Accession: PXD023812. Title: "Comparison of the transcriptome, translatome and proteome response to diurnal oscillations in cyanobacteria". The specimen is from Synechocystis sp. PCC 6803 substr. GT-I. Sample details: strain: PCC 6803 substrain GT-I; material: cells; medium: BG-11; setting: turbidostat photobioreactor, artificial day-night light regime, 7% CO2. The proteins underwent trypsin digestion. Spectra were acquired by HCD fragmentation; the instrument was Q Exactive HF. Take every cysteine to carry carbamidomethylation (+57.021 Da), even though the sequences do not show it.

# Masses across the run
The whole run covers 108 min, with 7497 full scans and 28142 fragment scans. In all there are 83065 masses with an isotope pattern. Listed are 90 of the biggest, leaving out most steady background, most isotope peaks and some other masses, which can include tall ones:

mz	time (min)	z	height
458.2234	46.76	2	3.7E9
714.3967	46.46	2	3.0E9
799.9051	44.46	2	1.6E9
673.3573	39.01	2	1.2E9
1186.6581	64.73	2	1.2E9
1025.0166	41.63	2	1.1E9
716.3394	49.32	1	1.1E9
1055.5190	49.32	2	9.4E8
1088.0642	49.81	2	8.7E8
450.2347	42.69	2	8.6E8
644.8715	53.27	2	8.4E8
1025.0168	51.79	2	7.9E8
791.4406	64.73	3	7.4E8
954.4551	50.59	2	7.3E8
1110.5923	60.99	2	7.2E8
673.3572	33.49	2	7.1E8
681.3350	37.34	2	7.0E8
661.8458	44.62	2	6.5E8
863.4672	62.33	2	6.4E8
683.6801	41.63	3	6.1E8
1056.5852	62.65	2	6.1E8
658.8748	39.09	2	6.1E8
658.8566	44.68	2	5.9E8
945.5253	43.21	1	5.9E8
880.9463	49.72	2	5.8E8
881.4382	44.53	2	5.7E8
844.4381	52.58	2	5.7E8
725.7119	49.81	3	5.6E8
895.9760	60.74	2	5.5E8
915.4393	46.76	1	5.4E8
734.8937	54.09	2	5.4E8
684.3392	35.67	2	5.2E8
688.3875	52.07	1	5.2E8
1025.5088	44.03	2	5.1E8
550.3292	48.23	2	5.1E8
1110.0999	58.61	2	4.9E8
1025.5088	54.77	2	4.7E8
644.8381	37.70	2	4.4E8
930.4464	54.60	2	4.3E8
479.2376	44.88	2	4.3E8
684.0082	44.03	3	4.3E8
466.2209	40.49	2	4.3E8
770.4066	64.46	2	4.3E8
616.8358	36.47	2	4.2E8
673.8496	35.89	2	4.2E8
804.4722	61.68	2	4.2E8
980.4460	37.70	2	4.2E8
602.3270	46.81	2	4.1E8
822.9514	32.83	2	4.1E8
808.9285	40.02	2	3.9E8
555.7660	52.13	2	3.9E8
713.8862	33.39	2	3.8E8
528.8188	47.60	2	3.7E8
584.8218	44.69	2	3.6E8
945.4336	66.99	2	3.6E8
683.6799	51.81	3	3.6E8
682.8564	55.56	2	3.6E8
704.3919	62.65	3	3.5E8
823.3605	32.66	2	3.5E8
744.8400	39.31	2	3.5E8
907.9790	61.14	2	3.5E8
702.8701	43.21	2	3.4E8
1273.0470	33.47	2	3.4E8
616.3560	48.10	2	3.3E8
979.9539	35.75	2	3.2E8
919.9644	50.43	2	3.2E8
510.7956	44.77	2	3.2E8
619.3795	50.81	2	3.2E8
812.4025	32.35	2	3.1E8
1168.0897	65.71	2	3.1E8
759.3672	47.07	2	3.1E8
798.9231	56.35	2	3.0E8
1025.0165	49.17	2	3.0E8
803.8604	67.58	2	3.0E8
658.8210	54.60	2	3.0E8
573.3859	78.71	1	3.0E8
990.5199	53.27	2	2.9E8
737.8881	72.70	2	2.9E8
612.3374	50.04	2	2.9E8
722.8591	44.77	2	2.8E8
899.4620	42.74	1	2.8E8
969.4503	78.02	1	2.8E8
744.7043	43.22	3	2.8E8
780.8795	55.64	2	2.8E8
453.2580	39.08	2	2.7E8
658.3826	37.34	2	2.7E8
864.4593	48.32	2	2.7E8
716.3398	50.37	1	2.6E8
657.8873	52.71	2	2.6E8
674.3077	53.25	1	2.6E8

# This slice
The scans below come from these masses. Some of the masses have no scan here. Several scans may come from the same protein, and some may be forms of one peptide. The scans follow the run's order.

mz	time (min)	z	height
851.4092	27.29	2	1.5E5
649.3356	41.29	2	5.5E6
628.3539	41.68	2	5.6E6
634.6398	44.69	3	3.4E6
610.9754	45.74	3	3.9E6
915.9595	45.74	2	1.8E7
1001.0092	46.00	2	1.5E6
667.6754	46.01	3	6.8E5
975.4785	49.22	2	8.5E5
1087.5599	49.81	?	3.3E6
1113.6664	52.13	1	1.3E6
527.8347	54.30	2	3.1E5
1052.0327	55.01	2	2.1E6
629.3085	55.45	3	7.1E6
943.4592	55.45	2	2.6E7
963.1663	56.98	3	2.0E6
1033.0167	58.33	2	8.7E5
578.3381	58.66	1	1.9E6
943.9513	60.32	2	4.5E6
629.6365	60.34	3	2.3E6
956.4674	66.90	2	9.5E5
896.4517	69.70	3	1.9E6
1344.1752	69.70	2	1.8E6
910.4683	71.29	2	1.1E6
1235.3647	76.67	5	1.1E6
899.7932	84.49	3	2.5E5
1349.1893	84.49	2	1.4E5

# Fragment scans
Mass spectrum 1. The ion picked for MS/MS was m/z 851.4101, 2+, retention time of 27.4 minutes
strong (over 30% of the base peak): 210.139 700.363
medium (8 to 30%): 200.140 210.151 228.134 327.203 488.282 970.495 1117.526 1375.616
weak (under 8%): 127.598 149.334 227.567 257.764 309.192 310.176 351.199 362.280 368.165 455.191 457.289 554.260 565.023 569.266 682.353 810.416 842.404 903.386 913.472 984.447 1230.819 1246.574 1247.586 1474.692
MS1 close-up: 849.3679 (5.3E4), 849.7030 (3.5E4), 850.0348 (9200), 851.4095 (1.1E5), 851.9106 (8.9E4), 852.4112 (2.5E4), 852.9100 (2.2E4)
Peak labels:
m/z 488.282: y5
m/z 700.363: y7 +PN[Deamidated]
m/z 913.472: y10 +GGV
m/z 970.495: y11 +G
m/z 1117.526: y12 +M[Oxidation]
m/z 1246.574: y13 +E
m/z 1375.616: y14 +E
m/z 1474.692: y15 +V
m/z 228.134: b2 +QV
m/z 327.203: b3 +V
m/z 903.386: b9
m/z 309.192: b3-H2O
m/z 310.176: b3-NH3
m/z 984.447: b10-H2O
m/z 200.140: a2
m/z 842.404: parent-H2O++
m/z 455.191: int. PN[Deamidated]GGQ
m/z 554.260: int. PN[Deamidated]GGQV
m/z 1247.586: y13 13C
First choice: QVVEEM[Oxidation]GGGVPN[Deamidated]GGQVK [very high, 98%]

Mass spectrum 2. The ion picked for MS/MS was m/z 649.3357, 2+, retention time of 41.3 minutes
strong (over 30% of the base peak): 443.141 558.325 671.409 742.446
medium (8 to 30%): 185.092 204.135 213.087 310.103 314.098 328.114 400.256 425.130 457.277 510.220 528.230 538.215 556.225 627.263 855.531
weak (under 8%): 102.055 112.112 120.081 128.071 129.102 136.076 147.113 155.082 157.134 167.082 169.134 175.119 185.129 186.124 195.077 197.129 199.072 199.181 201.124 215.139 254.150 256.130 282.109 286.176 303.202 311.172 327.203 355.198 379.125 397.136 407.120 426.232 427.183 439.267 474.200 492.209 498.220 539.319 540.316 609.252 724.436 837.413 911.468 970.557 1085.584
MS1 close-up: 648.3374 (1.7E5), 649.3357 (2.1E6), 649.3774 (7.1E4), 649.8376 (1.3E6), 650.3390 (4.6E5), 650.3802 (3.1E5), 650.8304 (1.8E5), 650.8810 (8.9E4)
Peak labels:
m/z 147.113: y1 +K
m/z 204.135: y2 +G
m/z 303.202: y3 +V
m/z 400.256: y4 +P
m/z 457.277: y5 +G
m/z 558.325: y6 +T
m/z 671.409: y7 +I
m/z 742.446: y8 +A
m/z 855.531: y9 +I
m/z 970.557: y10 +D
m/z 1085.584: y11 +D
m/z 213.087: b2 +[Delta:H(2)C(2)]-EG
m/z 328.114: b3 +D
m/z 443.141: b4 +D
m/z 556.225: b5 +I
m/z 627.263: b6 +A
m/z 129.102: y1-H2O
m/z 186.124: y2-H2O
m/z 286.176: y3-NH3
m/z 540.316: y6-H2O
m/z 327.203: y7-H2O++
m/z 724.436: y8-H2O
m/z 195.077: b2-H2O
m/z 310.103: b3-H2O
m/z 425.130: b4-H2O
m/z 538.215: b5-H2O
m/z 609.252: b6-H2O
m/z 128.071: a1
m/z 185.092: a2
m/z 528.230: a5
m/z 155.082: int. GP
m/z 157.134: int. IA-CO
m/z 169.134: int. PV-CO
m/z 185.129: int. IA
m/z 197.129: int. PV
m/z 215.139: int. IT
m/z 254.150: int. GPV
m/z 256.130: int. TGP
m/z 311.172: int. GPVG
m/z 355.198: int. TGPV
m/z 102.055: imm. E
First choice: [Delta:H(2)C(2)]-EGDDIAITGPVGK [high, 85%]

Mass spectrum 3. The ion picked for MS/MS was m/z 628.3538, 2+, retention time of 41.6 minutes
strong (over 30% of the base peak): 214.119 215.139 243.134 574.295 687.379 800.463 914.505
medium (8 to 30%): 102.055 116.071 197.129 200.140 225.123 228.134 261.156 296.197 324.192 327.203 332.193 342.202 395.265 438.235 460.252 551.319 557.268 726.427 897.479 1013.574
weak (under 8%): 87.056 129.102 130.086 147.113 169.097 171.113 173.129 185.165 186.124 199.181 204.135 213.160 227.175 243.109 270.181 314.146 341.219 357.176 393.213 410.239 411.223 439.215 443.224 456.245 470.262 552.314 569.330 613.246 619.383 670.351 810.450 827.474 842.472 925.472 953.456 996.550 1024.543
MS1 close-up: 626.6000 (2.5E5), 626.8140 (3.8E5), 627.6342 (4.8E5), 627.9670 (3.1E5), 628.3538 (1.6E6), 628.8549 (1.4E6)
Peak labels:
m/z 147.113: y1 +K
m/z 204.135: y2 +G
m/z 261.156: y3 +G
m/z 332.193: y4 +A
m/z 460.252: y5 +Q
m/z 574.295: y6 +N
m/z 687.379: y7 +I
m/z 800.463: y8 +L
m/z 914.505: y9 +N
m/z 1013.574: y10 +V
m/z 243.134: b2 +EL
m/z 342.202: b3 +V
m/z 456.245: b4 +N
m/z 569.330: b5 +L
m/z 129.102: y1-H2O
m/z 130.086: y1-NH3
m/z 186.124: y2-H2O
m/z 443.224: y5-NH3
m/z 557.268: y6-NH3
m/z 670.351: y7-NH3
m/z 897.479: y9-NH3
m/z 996.550: y10-NH3
m/z 225.123: b2-H2O
m/z 324.192: b3-H2O
m/z 438.235: b4-H2O
m/z 439.215: b4-NH3
m/z 551.319: b5-H2O
m/z 102.055: a1
m/z 215.139: a2
m/z 185.165: int. LV-CO
m/z 199.181: int. LI-CO
m/z 200.140: int. NL-CO
m/z 213.160: int. LV
m/z 214.119: int. VN
m/z 227.175: int. LI
m/z 228.134: int. NL
m/z 243.109: int. NQ
m/z 314.146: int. NQA
m/z 327.203: int. LVN
m/z 341.219: int. NLI
m/z 87.056: imm. N
First choice: ELVNLINQAGGK [very high, 99%]

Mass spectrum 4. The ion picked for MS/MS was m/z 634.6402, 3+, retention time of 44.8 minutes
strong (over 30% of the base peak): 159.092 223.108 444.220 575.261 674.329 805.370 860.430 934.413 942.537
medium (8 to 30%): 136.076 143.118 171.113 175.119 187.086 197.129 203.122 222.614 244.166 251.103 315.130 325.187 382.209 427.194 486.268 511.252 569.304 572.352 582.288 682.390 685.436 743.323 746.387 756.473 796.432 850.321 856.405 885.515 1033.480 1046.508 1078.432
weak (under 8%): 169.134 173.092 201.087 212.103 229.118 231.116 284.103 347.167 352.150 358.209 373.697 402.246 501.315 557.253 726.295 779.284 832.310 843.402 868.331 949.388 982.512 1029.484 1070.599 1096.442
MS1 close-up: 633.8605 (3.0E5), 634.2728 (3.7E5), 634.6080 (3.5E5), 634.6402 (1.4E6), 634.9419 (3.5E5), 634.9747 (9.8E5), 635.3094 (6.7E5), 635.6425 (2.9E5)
Peak labels:
m/z 244.166: y2 +PK
m/z 358.209: y3 +N
m/z 486.268: y4 +Q
m/z 746.387: y6 +LM[Oxidation]
m/z 373.697: y6++
m/z 860.430: y7 +N
m/z 1046.508: y8 +W
m/z 171.113: b2 +VA
m/z 743.323: b7
m/z 856.405: b8 +L
m/z 569.304: y5-CH4SO
m/z 682.390: y6-CH4SO
m/z 796.432: y7-CH4SO
m/z 843.402: y7-NH3
m/z 982.512: y8-CH4SO
m/z 1029.484: y8-NH3
m/z 726.295: b7-NH3
m/z 143.118: a2
m/z 315.130: int. AEN
m/z 159.092: imm. W
First choice: VAENAEELWNLM[Oxidation]QNPK [very high, 99%]
Probably co-isolated: SYTADDGSAVEMVMPGDR (3+), giving y1 175.119, b2 251.103, y3 347.167, b3 352.150, y4 444.220, y5 575.261, y6 674.329, y7 805.370, b9 868.331, y8 934.413, y9 1033.480, b11 1096.442

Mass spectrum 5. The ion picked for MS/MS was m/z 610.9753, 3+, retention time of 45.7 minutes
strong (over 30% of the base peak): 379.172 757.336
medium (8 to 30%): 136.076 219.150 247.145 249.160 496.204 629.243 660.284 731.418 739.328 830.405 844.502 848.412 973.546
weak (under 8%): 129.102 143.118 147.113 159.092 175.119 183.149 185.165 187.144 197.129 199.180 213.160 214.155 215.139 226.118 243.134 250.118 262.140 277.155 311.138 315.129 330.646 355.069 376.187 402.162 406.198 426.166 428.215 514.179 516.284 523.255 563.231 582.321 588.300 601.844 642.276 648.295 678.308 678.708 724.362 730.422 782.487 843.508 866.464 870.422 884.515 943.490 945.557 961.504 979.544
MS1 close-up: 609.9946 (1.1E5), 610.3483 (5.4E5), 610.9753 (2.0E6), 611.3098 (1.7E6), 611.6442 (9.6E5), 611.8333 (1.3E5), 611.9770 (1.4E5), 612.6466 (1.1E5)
Peak labels:
m/z 147.113: y1 +K
m/z 262.140: y2 +D
m/z 563.231: y5 +GED
m/z 660.284: y6 +P
m/z 330.646: y6++
m/z 757.336: y7 +P
m/z 379.172: y7++
m/z 870.422: y8 +I
m/z 277.155: b2 +YL
m/z 406.198: b3 +E
m/z 678.308: b6 +GQS
m/z 848.412: b8 +IG
m/z 961.504: b9 +I
m/z 129.102: y1-H2O
m/z 642.276: y6-H2O
m/z 739.328: y7-H2O
m/z 830.405: b8-H2O
m/z 943.490: b9-H2O
m/z 249.160: a2
m/z 215.139: int. LE-CO
m/z 243.134: int. LE
m/z 315.129: int. EGQ
m/z 402.162: int. EGQS
m/z 428.215: int. LEGQ
m/z 496.204: int. PPGED
m/z 514.179: int. PGEDD
m/z 136.076: imm. Y
First choice: YLEGQSIGIIPPGEDDK [very high, 99%]

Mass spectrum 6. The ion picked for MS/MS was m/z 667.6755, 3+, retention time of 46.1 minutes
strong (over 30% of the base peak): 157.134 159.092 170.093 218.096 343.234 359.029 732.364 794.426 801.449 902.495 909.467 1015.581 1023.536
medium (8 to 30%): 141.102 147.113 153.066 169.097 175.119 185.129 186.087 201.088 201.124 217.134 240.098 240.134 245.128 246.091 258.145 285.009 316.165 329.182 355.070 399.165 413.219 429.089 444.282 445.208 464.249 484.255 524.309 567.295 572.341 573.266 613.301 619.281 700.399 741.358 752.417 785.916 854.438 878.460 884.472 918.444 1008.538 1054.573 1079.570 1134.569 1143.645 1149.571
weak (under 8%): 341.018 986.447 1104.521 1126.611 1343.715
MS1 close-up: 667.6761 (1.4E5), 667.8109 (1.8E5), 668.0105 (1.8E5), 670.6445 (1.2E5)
Peak labels:
m/z 147.113: y1 +K
m/z 343.234: y3 +PV
m/z 444.282: y4 +T
m/z 572.341: y5 +Q
m/z 700.399: y6 +Q
m/z 801.449: y7 +T
m/z 902.495: y8 +T
m/z 1015.581: y9 +L
m/z 1143.645: y10 +Q
m/z 1343.715: y12 +AE
m/z 794.426: y14++ +PF
m/z 878.460: y16++ +PA
m/z 246.091: b2 +NM
m/z 986.447: b9
m/z 1126.611: y10-NH3
m/z 785.916: y14-NH3++
m/z 218.096: a2
m/z 316.165: int. APF
m/z 413.219: int. PAPF
m/z 445.208: int. PFAE
m/z 484.255: int. PAPFA
m/z 573.266: int. PFAEQ
m/z 613.301: int. PAPFAE
First choice: NMPAPFAEQLTTQQTPVK [very high, 99%]

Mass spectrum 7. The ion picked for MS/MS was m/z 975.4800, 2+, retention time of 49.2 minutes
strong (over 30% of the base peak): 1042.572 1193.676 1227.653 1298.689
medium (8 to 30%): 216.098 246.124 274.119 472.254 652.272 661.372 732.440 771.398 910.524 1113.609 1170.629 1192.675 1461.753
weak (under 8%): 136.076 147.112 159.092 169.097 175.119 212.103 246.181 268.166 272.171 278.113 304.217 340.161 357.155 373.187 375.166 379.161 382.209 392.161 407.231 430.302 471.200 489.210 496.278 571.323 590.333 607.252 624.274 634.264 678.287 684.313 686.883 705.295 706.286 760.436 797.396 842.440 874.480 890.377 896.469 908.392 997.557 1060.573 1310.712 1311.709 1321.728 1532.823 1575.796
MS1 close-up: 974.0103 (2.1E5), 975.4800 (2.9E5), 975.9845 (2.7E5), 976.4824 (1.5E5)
Peak labels:
m/z 147.112: y1 +K
m/z 246.181: y2 +V
m/z 430.302: y4 +AL
m/z 590.333: y5 +C
m/z 661.372: y6 +A
m/z 760.436: y7 +V
m/z 874.480: y8 +N
m/z 1042.572: y10 +PA
m/z 1113.609: y11 +A
m/z 1170.629: y12 +G
m/z 1227.653: y13 +G
m/z 1298.689: y14 +A
m/z 1461.753: y15 +Y
m/z 1575.796: y16 +N
m/z 274.119: b2 +SW
m/z 375.166: b3 +T
m/z 489.210: b4 +N
m/z 652.272: b5 +Y
m/z 908.392: b9
m/z 357.155: b3-H2O
m/z 471.200: b4-H2O
m/z 634.264: b5-H2O
m/z 705.295: b6-H2O
m/z 706.286: b6-NH3
m/z 890.377: b9-H2O
m/z 246.124: a2
m/z 624.274: a5
m/z 169.097: int. AP
m/z 216.098: int. TN
m/z 278.113: int. NY
m/z 379.161: int. TNY
m/z 382.209: int. PANV
m/z 136.076: imm. Y
m/z 159.092: imm. W
First choice: SWTNYAGGAPANVACALVK [very high, 99%]

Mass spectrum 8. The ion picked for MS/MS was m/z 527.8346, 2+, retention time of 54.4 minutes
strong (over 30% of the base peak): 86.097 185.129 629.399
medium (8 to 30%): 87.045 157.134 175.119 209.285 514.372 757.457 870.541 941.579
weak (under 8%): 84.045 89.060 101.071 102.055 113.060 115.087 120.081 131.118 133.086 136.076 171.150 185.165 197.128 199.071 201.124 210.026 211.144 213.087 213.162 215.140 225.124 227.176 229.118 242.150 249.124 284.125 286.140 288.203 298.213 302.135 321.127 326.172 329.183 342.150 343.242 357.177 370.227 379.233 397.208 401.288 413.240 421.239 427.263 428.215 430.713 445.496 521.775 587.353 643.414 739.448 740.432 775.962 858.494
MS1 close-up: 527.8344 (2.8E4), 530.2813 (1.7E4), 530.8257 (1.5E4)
Peak labels:
m/z 175.119: y1 +R
m/z 288.203: y2 +L
m/z 401.288: y3 +I
m/z 514.372: y4 +I
m/z 629.399: y5 +D
m/z 757.457: y6 +Q
m/z 379.233: y6++
m/z 870.541: y7 +L
m/z 941.579: y8 +A
m/z 185.129: b2 +IA
m/z 298.213: b3 +L
m/z 739.448: y6-H2O
m/z 740.432: y6-NH3
m/z 370.227: y6-H2O++
m/z 427.263: y7-NH3++
m/z 157.134: a2
m/z 201.124: int. DI-CO
m/z 227.176: int. II
m/z 229.118: int. DI
m/z 242.150: int. LQ
m/z 357.177: int. LQD
m/z 428.215: int. ALQD
m/z 84.045: imm. Q-NH3
m/z 86.097: imm. L/I
m/z 101.071: imm. Q
First choice: IALQDIILR [very high, 99%]

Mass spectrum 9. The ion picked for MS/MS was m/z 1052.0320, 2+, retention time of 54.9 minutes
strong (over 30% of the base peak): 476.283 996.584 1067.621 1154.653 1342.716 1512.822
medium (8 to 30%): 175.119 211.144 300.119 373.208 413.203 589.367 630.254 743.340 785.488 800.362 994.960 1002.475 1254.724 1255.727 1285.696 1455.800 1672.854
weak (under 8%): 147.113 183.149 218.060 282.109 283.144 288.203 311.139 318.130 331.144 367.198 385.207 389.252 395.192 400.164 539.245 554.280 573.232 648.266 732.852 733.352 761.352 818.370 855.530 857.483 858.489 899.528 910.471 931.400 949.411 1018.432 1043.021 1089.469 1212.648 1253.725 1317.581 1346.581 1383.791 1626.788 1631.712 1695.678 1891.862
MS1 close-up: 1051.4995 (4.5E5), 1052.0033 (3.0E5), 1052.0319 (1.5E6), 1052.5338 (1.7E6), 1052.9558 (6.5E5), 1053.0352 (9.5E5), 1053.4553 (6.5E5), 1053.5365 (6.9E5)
Peak labels:
m/z 175.119: y1 +R
m/z 288.203: y2 +L
m/z 389.252: y3 +T
m/z 476.283: y4 +S
m/z 589.367: y5 +I
m/z 785.488: y7 +PV
m/z 899.528: y8 +N
m/z 996.584: y9 +P
m/z 1067.621: y10 +A
m/z 1154.653: y11 +S
m/z 1285.696: y12 +M
m/z 1342.716: y13 +G
m/z 1455.800: y14 +L
m/z 1512.822: y15 +G
m/z 1672.854: y16 +C
m/z 318.130: b3 +ETS
m/z 648.266: b6 +LCG
m/z 761.352: b7 +L
m/z 818.370: b8 +G
m/z 949.411: b9 +M
m/z 300.119: b3-H2O
m/z 413.203: b4-H2O
m/z 573.232: b5-H2O
m/z 630.254: b6-H2O
m/z 743.340: b7-H2O
m/z 800.362: b8-H2O
m/z 931.400: b9-H2O
m/z 1018.432: b10-H2O
m/z 1089.469: b11-H2O
m/z 733.352: a7
m/z 1043.021: parent-H2O++
m/z 218.060: int. CG
m/z 331.144: int. LCG
First choice: ETSLCGLGMSAPNPVISTLR [very high, 99%]

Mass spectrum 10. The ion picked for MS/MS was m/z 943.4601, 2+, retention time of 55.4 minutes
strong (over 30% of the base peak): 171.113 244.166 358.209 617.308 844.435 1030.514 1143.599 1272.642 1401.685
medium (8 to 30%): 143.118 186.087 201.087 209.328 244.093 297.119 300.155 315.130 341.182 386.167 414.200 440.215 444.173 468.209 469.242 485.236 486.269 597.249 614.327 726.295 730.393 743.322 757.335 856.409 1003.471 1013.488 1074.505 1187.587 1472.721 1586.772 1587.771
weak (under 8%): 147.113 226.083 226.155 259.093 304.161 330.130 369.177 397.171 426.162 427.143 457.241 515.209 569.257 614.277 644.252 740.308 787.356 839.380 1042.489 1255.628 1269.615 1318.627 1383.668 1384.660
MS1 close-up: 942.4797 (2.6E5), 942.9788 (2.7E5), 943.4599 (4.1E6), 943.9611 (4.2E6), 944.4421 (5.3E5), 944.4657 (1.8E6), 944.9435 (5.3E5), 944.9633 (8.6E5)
Relative to scan 4, the neutral mass is about 15.99 Da lighter. The peaks in common include that scan's b2, b7, b8, y2, y3 and y4. Moved by the same mass: that scan's y6 to 730.393, y7 to 844.435, y8 to 1030.514.
Peak labels:
m/z 147.113: y1 +K
m/z 244.166: y2 +P
m/z 358.209: y3 +N
m/z 486.269: y4 +Q
m/z 617.308: y5 +M
m/z 730.393: y6 +L
m/z 844.435: y7 +N
m/z 1030.514: y8 +W
m/z 1143.599: y9 +L
m/z 1272.642: y10 +E
m/z 1401.685: y11 +E
m/z 1472.721: y12 +A
m/z 1586.772: y13 +N
m/z 171.113: b2 +VA
m/z 300.155: b3 +E
m/z 414.200: b4 +N
m/z 485.236: b5 +A
m/z 614.277: b6 +E
m/z 743.322: b7 +E
m/z 856.409: b8 +L
m/z 1042.489: b9 +W
m/z 1269.615: b11 +NL
m/z 226.155: y2-H2O
m/z 341.182: y3-NH3
m/z 469.242: y4-NH3
m/z 1013.488: y8-NH3
m/z 1383.668: y11-H2O
m/z 1384.660: y11-NH3
m/z 397.171: b4-NH3
m/z 468.209: b5-NH3
m/z 597.249: b6-NH3
m/z 726.295: b7-NH3
m/z 839.380: b8-NH3
m/z 143.118: a2
m/z 457.241: a5
m/z 186.087: int. NA
m/z 201.087: int. AE
m/z 226.083: int. EN-H2O
m/z 244.093: int. EN
m/z 259.093: int. EE
m/z 297.119: int. AEN-H2O
m/z 315.130: int. AEN
m/z 330.130: int. AEE
m/z 386.167: int. AENA
m/z 444.173: int. ENAE
m/z 1587.771: y13 13C
First choice: VAENAEELWNLMQNPK [very high, 99%]

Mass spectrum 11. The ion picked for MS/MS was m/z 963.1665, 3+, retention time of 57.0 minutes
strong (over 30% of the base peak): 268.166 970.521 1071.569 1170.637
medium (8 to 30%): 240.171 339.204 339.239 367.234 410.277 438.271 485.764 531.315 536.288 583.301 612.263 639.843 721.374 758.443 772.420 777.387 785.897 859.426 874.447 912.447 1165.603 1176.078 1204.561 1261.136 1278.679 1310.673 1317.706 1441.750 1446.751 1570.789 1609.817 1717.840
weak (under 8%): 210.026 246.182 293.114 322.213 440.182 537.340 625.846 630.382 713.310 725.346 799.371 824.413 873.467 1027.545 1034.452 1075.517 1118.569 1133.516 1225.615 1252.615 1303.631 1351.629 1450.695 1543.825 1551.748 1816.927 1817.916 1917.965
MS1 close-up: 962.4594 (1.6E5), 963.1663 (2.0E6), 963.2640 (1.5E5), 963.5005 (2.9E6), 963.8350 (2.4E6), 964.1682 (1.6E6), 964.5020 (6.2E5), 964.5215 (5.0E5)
Peak labels:
m/z 246.182: y2 +VK
m/z 531.315: y5 +GDI
m/z 630.382: y6 +V
m/z 758.443: y7 +Q
m/z 873.467: y8 +D
m/z 970.521: y9 +P
m/z 485.764: y9++
m/z 1071.569: y10 +T
m/z 536.288: y10++
m/z 1170.637: y11 +V
m/z 1317.706: y12 +F
m/z 1446.751: y13 +E
m/z 1609.817: y14 +Y
m/z 1118.569: y19++
m/z 1176.078: y20++ +D
m/z 1225.615: y21++ +V
m/z 1261.136: y22++ +A
m/z 1310.673: y23++ +V
m/z 268.166: b3 +GPL
m/z 367.234: b4 +V
m/z 438.271: b5 +A
m/z 537.340: b6 +V
m/z 1165.603: b11
m/z 583.301: b11++
m/z 1278.679: b12 +L
m/z 639.843: b12++
m/z 1441.750: b13 +Y
m/z 721.374: b13++
m/z 1570.789: b14 +E
m/z 785.897: b14++
m/z 1717.840: b15 +F
m/z 859.426: b15++
m/z 1816.927: b16 +V
m/z 1917.965: b17 +T
m/z 1252.615: y22-NH3++
m/z 777.387: b14-NH3++
m/z 240.171: a3
m/z 339.239: a4
m/z 410.277: a5
m/z 293.114: int. YE
m/z 440.182: int. YEF
m/z 612.263: int. PDQVGD
m/z 1817.916: b16 13C
First choice: GPLVAVDDRNQLYEFVTPDQVGDIVK [very high, 99%]

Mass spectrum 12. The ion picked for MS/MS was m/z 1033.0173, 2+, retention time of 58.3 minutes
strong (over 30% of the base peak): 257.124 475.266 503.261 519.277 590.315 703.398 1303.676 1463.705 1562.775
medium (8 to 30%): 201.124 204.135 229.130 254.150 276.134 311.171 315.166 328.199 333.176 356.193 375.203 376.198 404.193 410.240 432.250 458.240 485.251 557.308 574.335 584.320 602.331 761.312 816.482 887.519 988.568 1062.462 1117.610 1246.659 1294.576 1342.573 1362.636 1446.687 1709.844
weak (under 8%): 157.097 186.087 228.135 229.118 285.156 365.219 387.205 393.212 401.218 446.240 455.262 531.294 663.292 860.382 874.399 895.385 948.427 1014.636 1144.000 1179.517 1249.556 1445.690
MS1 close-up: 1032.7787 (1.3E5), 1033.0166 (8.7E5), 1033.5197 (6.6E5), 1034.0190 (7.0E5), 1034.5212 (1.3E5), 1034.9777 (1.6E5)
Peak labels:
m/z 204.135: y2 +GK
m/z 333.176: y3 +E
m/z 432.250: y4 +V
m/z 519.277: y5 +S
m/z 590.315: y6 +A
m/z 703.398: y7 +I
m/z 816.482: y8 +L
m/z 887.519: y9 +A
m/z 988.568: y10 +T
m/z 1117.610: y11 +E
m/z 1246.659: y12 +E
m/z 1303.676: y13 +G
m/z 1463.705: y14 +C
m/z 1562.775: y15 +V
m/z 1709.844: y16 +F
m/z 157.097: b2 +VG
m/z 228.135: b3 +A
m/z 285.156: b4 +G
m/z 356.193: b5 +A
m/z 503.261: b6 +F
m/z 602.331: b7 +V
m/z 948.427: b10 +CGE
m/z 1249.556: b13 +ETA
m/z 1362.636: b14 +L
m/z 315.166: y3-H2O
m/z 1445.690: y14-H2O
m/z 1446.687: y14-NH3
m/z 485.251: b6-H2O
m/z 584.320: b7-H2O
m/z 328.199: a5
m/z 475.266: a6
m/z 574.335: a7
m/z 186.087: int. GAG
m/z 201.124: int. VE-CO
m/z 229.118: int. VE
m/z 257.124: int. GAGA
m/z 276.134: int. GAF
m/z 375.203: int. GAFV
First choice: VGAGAFVCGEETALIASVEGK [very high, 99%]

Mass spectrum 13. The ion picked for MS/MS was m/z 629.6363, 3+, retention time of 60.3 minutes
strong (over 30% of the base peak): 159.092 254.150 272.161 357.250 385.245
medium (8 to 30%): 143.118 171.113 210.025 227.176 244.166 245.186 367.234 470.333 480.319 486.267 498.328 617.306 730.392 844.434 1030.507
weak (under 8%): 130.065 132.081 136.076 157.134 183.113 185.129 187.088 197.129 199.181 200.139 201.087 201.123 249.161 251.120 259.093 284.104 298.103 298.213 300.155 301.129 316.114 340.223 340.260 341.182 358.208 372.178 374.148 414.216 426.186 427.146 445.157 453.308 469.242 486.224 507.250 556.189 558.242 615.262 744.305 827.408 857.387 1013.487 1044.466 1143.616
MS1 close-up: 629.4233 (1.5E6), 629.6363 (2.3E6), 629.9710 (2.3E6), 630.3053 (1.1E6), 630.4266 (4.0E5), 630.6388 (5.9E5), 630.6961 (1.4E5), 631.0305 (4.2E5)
Against scan 10, this peptide measures about 0.98 Da heavier. Shared peaks include scan 10's b3, y2, y3, y4, y5, y6, y7 and y8. Moved by the same mass: that scan's b5 to 486.224, b6 to 615.262, b7 to 744.305, b8 to 857.387.
Peak labels:
m/z 244.166: y2 +PK
m/z 358.208: y3 +N
m/z 486.267: y4 +Q
m/z 617.306: y5 +M
m/z 730.392: y6 +L
m/z 844.434: y7 +N
m/z 1030.507: y8 +W
m/z 171.113: b2 +VA
m/z 300.155: b3 +E
m/z 486.224: b5 +N[Deamidated]A
m/z 615.262: b6 +E
m/z 744.305: b7 +E
m/z 857.387: b8 +L
m/z 341.182: y3-NH3
m/z 469.242: y4-NH3
m/z 827.408: y7-NH3
m/z 1013.487: y8-NH3
m/z 507.250: y8-NH3++
m/z 143.118: a2
m/z 272.161: a3
m/z 201.087: int. AE
m/z 259.093: int. EE
m/z 298.103: int. AEN[Deamidated]-H2O
m/z 301.129: int. WN
m/z 316.114: int. AEN[Deamidated]
m/z 372.178: int. EEL
m/z 374.148: int. MQN
m/z 414.216: int. LWN
m/z 445.157: int. EN[Deamidated]AE
m/z 159.092: imm. W
First choice: VAEN[Deamidated]AEELWNLMQNPK [high, 95%]

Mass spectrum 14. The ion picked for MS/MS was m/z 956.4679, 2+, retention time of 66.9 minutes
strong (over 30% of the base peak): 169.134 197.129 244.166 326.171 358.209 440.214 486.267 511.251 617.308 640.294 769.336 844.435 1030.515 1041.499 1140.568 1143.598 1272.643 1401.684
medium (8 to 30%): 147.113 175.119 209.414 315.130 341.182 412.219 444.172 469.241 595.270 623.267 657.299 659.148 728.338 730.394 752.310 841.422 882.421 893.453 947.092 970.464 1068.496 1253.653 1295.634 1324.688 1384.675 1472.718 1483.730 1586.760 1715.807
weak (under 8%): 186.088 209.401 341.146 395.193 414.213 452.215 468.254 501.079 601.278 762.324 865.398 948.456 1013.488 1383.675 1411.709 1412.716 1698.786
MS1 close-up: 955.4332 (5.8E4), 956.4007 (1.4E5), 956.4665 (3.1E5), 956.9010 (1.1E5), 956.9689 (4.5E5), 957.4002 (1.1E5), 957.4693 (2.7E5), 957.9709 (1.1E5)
Against scan 10, the neutral mass is about 26.02 Da heavier. The peaks in common include scan 10's y6, y7, y8, y9, y10, y11, y12 and y13. Shifted by that mass: scan 10's b2 to 197.129, b3 to 326.171, b4 to 440.214, b5 to 511.251, b6 to 640.294.
Peak labels:
m/z 147.113: y1 +K
m/z 244.166: y2 +P
m/z 358.209: y3 +N
m/z 486.267: y4 +Q
m/z 617.308: y5 +M
m/z 730.394: y6 +L
m/z 844.435: y7 +N
m/z 1030.515: y8 +W
m/z 1143.598: y9 +L
m/z 1272.643: y10 +E
m/z 1401.684: y11 +E
m/z 1472.718: y12 +A
m/z 1586.760: y13 +N
m/z 1715.807: y14 +E
m/z 197.129: b2 +[Delta:H(2)C(2)]-VA
m/z 326.171: b3 +E
m/z 440.214: b4 +N
m/z 511.251: b5 +A
m/z 640.294: b6 +E
m/z 769.336: b7 +E
m/z 882.421: b8 +L
m/z 1068.496: b9 +W
m/z 1295.634: b11 +NL
m/z 341.182: y3-NH3
m/z 468.254: y4-H2O
m/z 469.241: y4-NH3
m/z 1013.488: y8-NH3
m/z 1383.675: y11-H2O
m/z 1698.786: y14-NH3
m/z 623.267: b6-NH3
m/z 752.310: b7-NH3
m/z 865.398: b8-NH3
m/z 169.134: a2
m/z 412.219: a4
m/z 186.088: int. NA
m/z 315.130: int. AEN
m/z 414.213: int. LWN
m/z 444.172: int. ENAE
m/z 1384.675: y11-H2O 13C
First choice: [Delta:H(2)C(2)]-VAENAEELWNLMQNPK [moderate, 75%]

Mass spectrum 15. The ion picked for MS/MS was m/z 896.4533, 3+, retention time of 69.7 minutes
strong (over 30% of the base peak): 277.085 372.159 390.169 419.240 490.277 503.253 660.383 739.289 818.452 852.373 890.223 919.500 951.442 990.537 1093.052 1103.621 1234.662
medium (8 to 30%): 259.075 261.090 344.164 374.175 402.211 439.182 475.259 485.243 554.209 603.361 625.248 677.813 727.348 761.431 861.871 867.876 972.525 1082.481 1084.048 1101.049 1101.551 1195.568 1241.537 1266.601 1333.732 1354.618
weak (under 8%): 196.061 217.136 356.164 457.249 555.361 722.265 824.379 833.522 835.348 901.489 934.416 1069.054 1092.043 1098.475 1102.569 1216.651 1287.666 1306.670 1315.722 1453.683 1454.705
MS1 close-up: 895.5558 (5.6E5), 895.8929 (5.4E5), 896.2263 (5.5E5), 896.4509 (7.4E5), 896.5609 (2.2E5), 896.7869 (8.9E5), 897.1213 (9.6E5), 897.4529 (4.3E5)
Peak labels:
m/z 419.240: y3 +PFR
m/z 490.277: y4 +A
m/z 603.361: y5 +I
m/z 660.383: y6 +G
m/z 761.431: y7 +T
m/z 818.452: y8 +G
m/z 919.500: y9 +T
m/z 990.537: y10 +A
m/z 1103.621: y11 +L
m/z 1234.662: y12 +M
m/z 1333.732: y13 +V
m/z 1093.052: y21++
m/z 277.085: b2 +EM[Oxidation]
m/z 390.169: b3 +L
m/z 503.253: b4 +L
m/z 1241.537: b11
m/z 1354.618: b12 +I
m/z 1453.683: b13 +V
m/z 402.211: y3-NH3
m/z 901.489: y9-H2O
m/z 972.525: y10-H2O
m/z 1216.651: y12-H2O
m/z 1315.722: y13-H2O
m/z 1084.048: y21-H2O++
m/z 259.075: b2-H2O
m/z 372.159: b3-H2O
m/z 485.243: b4-H2O
m/z 475.259: a4
m/z 439.182: int. PPDE
m/z 554.209: int. PPDED
m/z 625.248: int. PPDEDA
First choice: EM[Oxidation]LLPPDEDANIVMLATGTGIAPFR [very high, 99%]

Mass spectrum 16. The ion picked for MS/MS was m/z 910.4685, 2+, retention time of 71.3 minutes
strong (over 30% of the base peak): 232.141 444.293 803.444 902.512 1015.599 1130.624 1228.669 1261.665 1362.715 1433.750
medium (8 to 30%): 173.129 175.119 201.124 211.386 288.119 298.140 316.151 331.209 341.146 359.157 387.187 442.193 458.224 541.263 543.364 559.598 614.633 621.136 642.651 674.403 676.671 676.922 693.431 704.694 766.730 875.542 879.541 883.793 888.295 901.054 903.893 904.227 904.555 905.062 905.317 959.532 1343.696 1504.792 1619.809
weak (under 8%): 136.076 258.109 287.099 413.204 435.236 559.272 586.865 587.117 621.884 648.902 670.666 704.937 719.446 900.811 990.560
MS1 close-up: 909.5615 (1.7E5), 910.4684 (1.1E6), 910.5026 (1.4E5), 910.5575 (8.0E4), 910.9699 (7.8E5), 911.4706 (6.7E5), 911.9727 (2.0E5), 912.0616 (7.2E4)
Peak labels:
m/z 175.119: y1 +R
m/z 232.141: y2 +G
m/z 331.209: y3 +V
m/z 444.293: y4 +L
m/z 543.364: y5 +V
m/z 674.403: y6 +M
m/z 803.444: y7 +E
m/z 902.512: y8 +V
m/z 1015.599: y9 +I
m/z 1130.624: y10 +D
m/z 1261.665: y11 +M
m/z 1362.715: y12 +T
m/z 1433.750: y13 +A
m/z 1504.792: y14 +A
m/z 1619.809: y15 +D
m/z 201.124: b2 +VT
m/z 316.151: b3 +D
m/z 387.187: b4 +A
m/z 458.224: b5 +A
m/z 559.272: b6 +T
m/z 298.140: b3-H2O
m/z 541.263: b6-H2O
m/z 173.129: a2
m/z 258.109: int. DAA
m/z 288.119: int. TDA
m/z 359.157: int. TDAA
First choice: VTDAATMDIVEMVLVGR [very high, 99%]

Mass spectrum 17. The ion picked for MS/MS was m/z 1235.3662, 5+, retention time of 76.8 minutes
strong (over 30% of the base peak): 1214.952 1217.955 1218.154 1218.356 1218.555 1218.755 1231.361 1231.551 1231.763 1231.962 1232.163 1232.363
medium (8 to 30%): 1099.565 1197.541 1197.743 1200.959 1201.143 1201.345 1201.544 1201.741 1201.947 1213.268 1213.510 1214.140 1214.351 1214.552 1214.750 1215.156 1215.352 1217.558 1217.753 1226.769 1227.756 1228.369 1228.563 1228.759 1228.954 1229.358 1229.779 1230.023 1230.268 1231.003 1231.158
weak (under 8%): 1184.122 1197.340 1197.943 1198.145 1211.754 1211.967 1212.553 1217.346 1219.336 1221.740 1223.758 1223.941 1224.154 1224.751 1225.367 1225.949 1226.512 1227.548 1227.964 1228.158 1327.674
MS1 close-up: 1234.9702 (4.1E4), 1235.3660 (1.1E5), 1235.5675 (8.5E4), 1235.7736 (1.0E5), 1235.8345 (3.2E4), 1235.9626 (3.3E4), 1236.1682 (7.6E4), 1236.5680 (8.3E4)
Peak labels: -
First choice: not identified

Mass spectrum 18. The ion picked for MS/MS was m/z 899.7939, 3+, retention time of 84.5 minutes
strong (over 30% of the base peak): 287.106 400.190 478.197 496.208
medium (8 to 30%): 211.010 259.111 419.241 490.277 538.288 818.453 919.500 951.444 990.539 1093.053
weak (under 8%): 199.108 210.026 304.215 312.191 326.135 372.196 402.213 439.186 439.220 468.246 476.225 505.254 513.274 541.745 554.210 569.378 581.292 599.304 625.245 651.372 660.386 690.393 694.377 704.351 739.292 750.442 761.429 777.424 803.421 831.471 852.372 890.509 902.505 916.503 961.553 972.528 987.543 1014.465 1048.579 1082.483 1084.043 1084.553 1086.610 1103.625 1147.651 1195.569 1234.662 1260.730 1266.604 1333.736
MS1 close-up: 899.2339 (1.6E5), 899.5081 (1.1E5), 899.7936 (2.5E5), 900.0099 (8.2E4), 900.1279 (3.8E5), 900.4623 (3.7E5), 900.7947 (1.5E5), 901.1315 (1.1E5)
Compared with scan 15, this peptide measures about 10.02 Da heavier. The peaks in common include scan 15's y7, y8, y9, y10, y11, y12, y13 and y21++. Moved by the same mass: that scan's b2 to 287.106, b3 to 400.190, b4 to 513.274.
Peak labels:
m/z 419.241: y3 +PFR
m/z 490.277: y4 +A
m/z 660.386: y6 +GI
m/z 761.429: y7 +T
m/z 818.453: y8 +G
m/z 919.500: y9 +T
m/z 990.539: y10 +A
m/z 1103.625: y11 +L
m/z 1234.662: y12 +M
m/z 1333.736: y13 +V
m/z 1093.053: y21++
m/z 287.106: b2 +[Delta:H(2)C(2)]-EM
m/z 400.190: b3 +L
m/z 513.274: b4 +L
m/z 951.444: b8
m/z 402.213: y3-NH3
m/z 972.528: y10-H2O
m/z 1084.043: y21-H2O++
m/z 259.111: a2
m/z 372.196: a3
m/z 439.186: int. PPDE
m/z 554.210: int. PPDED
m/z 625.245: int. PPDEDA
m/z 1084.553: y21-H2O++ 13C
First choice: [Delta:H(2)C(2)]-EMLLPPDEDANIVMLATGTGIAPFR [high, 90%]

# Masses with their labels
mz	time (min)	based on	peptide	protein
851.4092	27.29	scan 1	QVVEEM[Oxidation]GGGVPN[Deamidated]GGQVK	hoxF
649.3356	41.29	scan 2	[Delta:H(2)C(2)]-EGDDIAITGPVGK	petH
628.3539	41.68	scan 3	ELVNLINQAGGK	argB
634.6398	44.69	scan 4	VAENAEELWNLM[Oxidation]QNPK	petH
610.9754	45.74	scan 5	YLEGQSIGIIPPGEDDK	petH
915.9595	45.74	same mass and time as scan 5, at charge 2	YLEGQSIGIIPPGEDDK	petH
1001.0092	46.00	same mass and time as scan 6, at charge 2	NMPAPFAEQLTTQQTPVK	rbcR
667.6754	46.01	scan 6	NMPAPFAEQLTTQQTPVK	rbcR
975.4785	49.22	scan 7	SWTNYAGGAPANVACALVK	cscK
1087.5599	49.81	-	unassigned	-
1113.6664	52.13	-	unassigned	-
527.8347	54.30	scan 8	IALQDIILR	histidine kinase (Q6YS03)
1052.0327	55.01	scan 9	ETSLCGLGMSAPNPVISTLR	hoxF
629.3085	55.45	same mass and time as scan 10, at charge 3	VAENAEELWNLMQNPK	petH
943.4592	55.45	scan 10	VAENAEELWNLMQNPK	petH
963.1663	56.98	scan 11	GPLVAVDDRNQLYEFVTPDQVGDIVK	hoxF
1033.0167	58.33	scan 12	VGAGAFVCGEETALIASVEGK	hoxF
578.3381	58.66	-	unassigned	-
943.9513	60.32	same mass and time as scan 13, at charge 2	VAEN[Deamidated]AEELWNLMQNPK	petH
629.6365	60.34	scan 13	VAEN[Deamidated]AEELWNLMQNPK	petH
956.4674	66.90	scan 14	[Delta:H(2)C(2)]-VAENAEELWNLMQNPK (uncertain)	petH, if the peptide is right
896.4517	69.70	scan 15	EM[Oxidation]LLPPDEDANIVMLATGTGIAPFR	petH
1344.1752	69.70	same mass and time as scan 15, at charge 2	EM[Oxidation]LLPPDEDANIVMLATGTGIAPFR	petH
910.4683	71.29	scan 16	VTDAATMDIVEMVLVGR	argB
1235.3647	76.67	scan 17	unassigned	-
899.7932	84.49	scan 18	[Delta:H(2)C(2)]-EMLLPPDEDANIVMLATGTGIAPFR	petH
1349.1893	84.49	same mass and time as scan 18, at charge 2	[Delta:H(2)C(2)]-EMLLPPDEDANIVMLATGTGIAPFR	petH

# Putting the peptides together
- Scans 1, 9, 11 and 12: 4 peptides of Hydrogenase subunit (hoxF, P74024). These scans cover residues 69-94, 282-302, 381-397 and 502-521 of its 533 residues.
- Scans 2, 4, 5, 10, 13, 15 and 18: 4 peptides of Ferredoxin--NADP reductase (petH, Q55318). These scans cover residues 169-185, 240-277 and 350-365 of its 413 residues. Scan 14 may belong here too.
- Scans 3 and 16: 2 peptides of Acetylglutamate kinase (argB, P73326). These scans cover residues 95-111 and 115-126 of its 297 residues.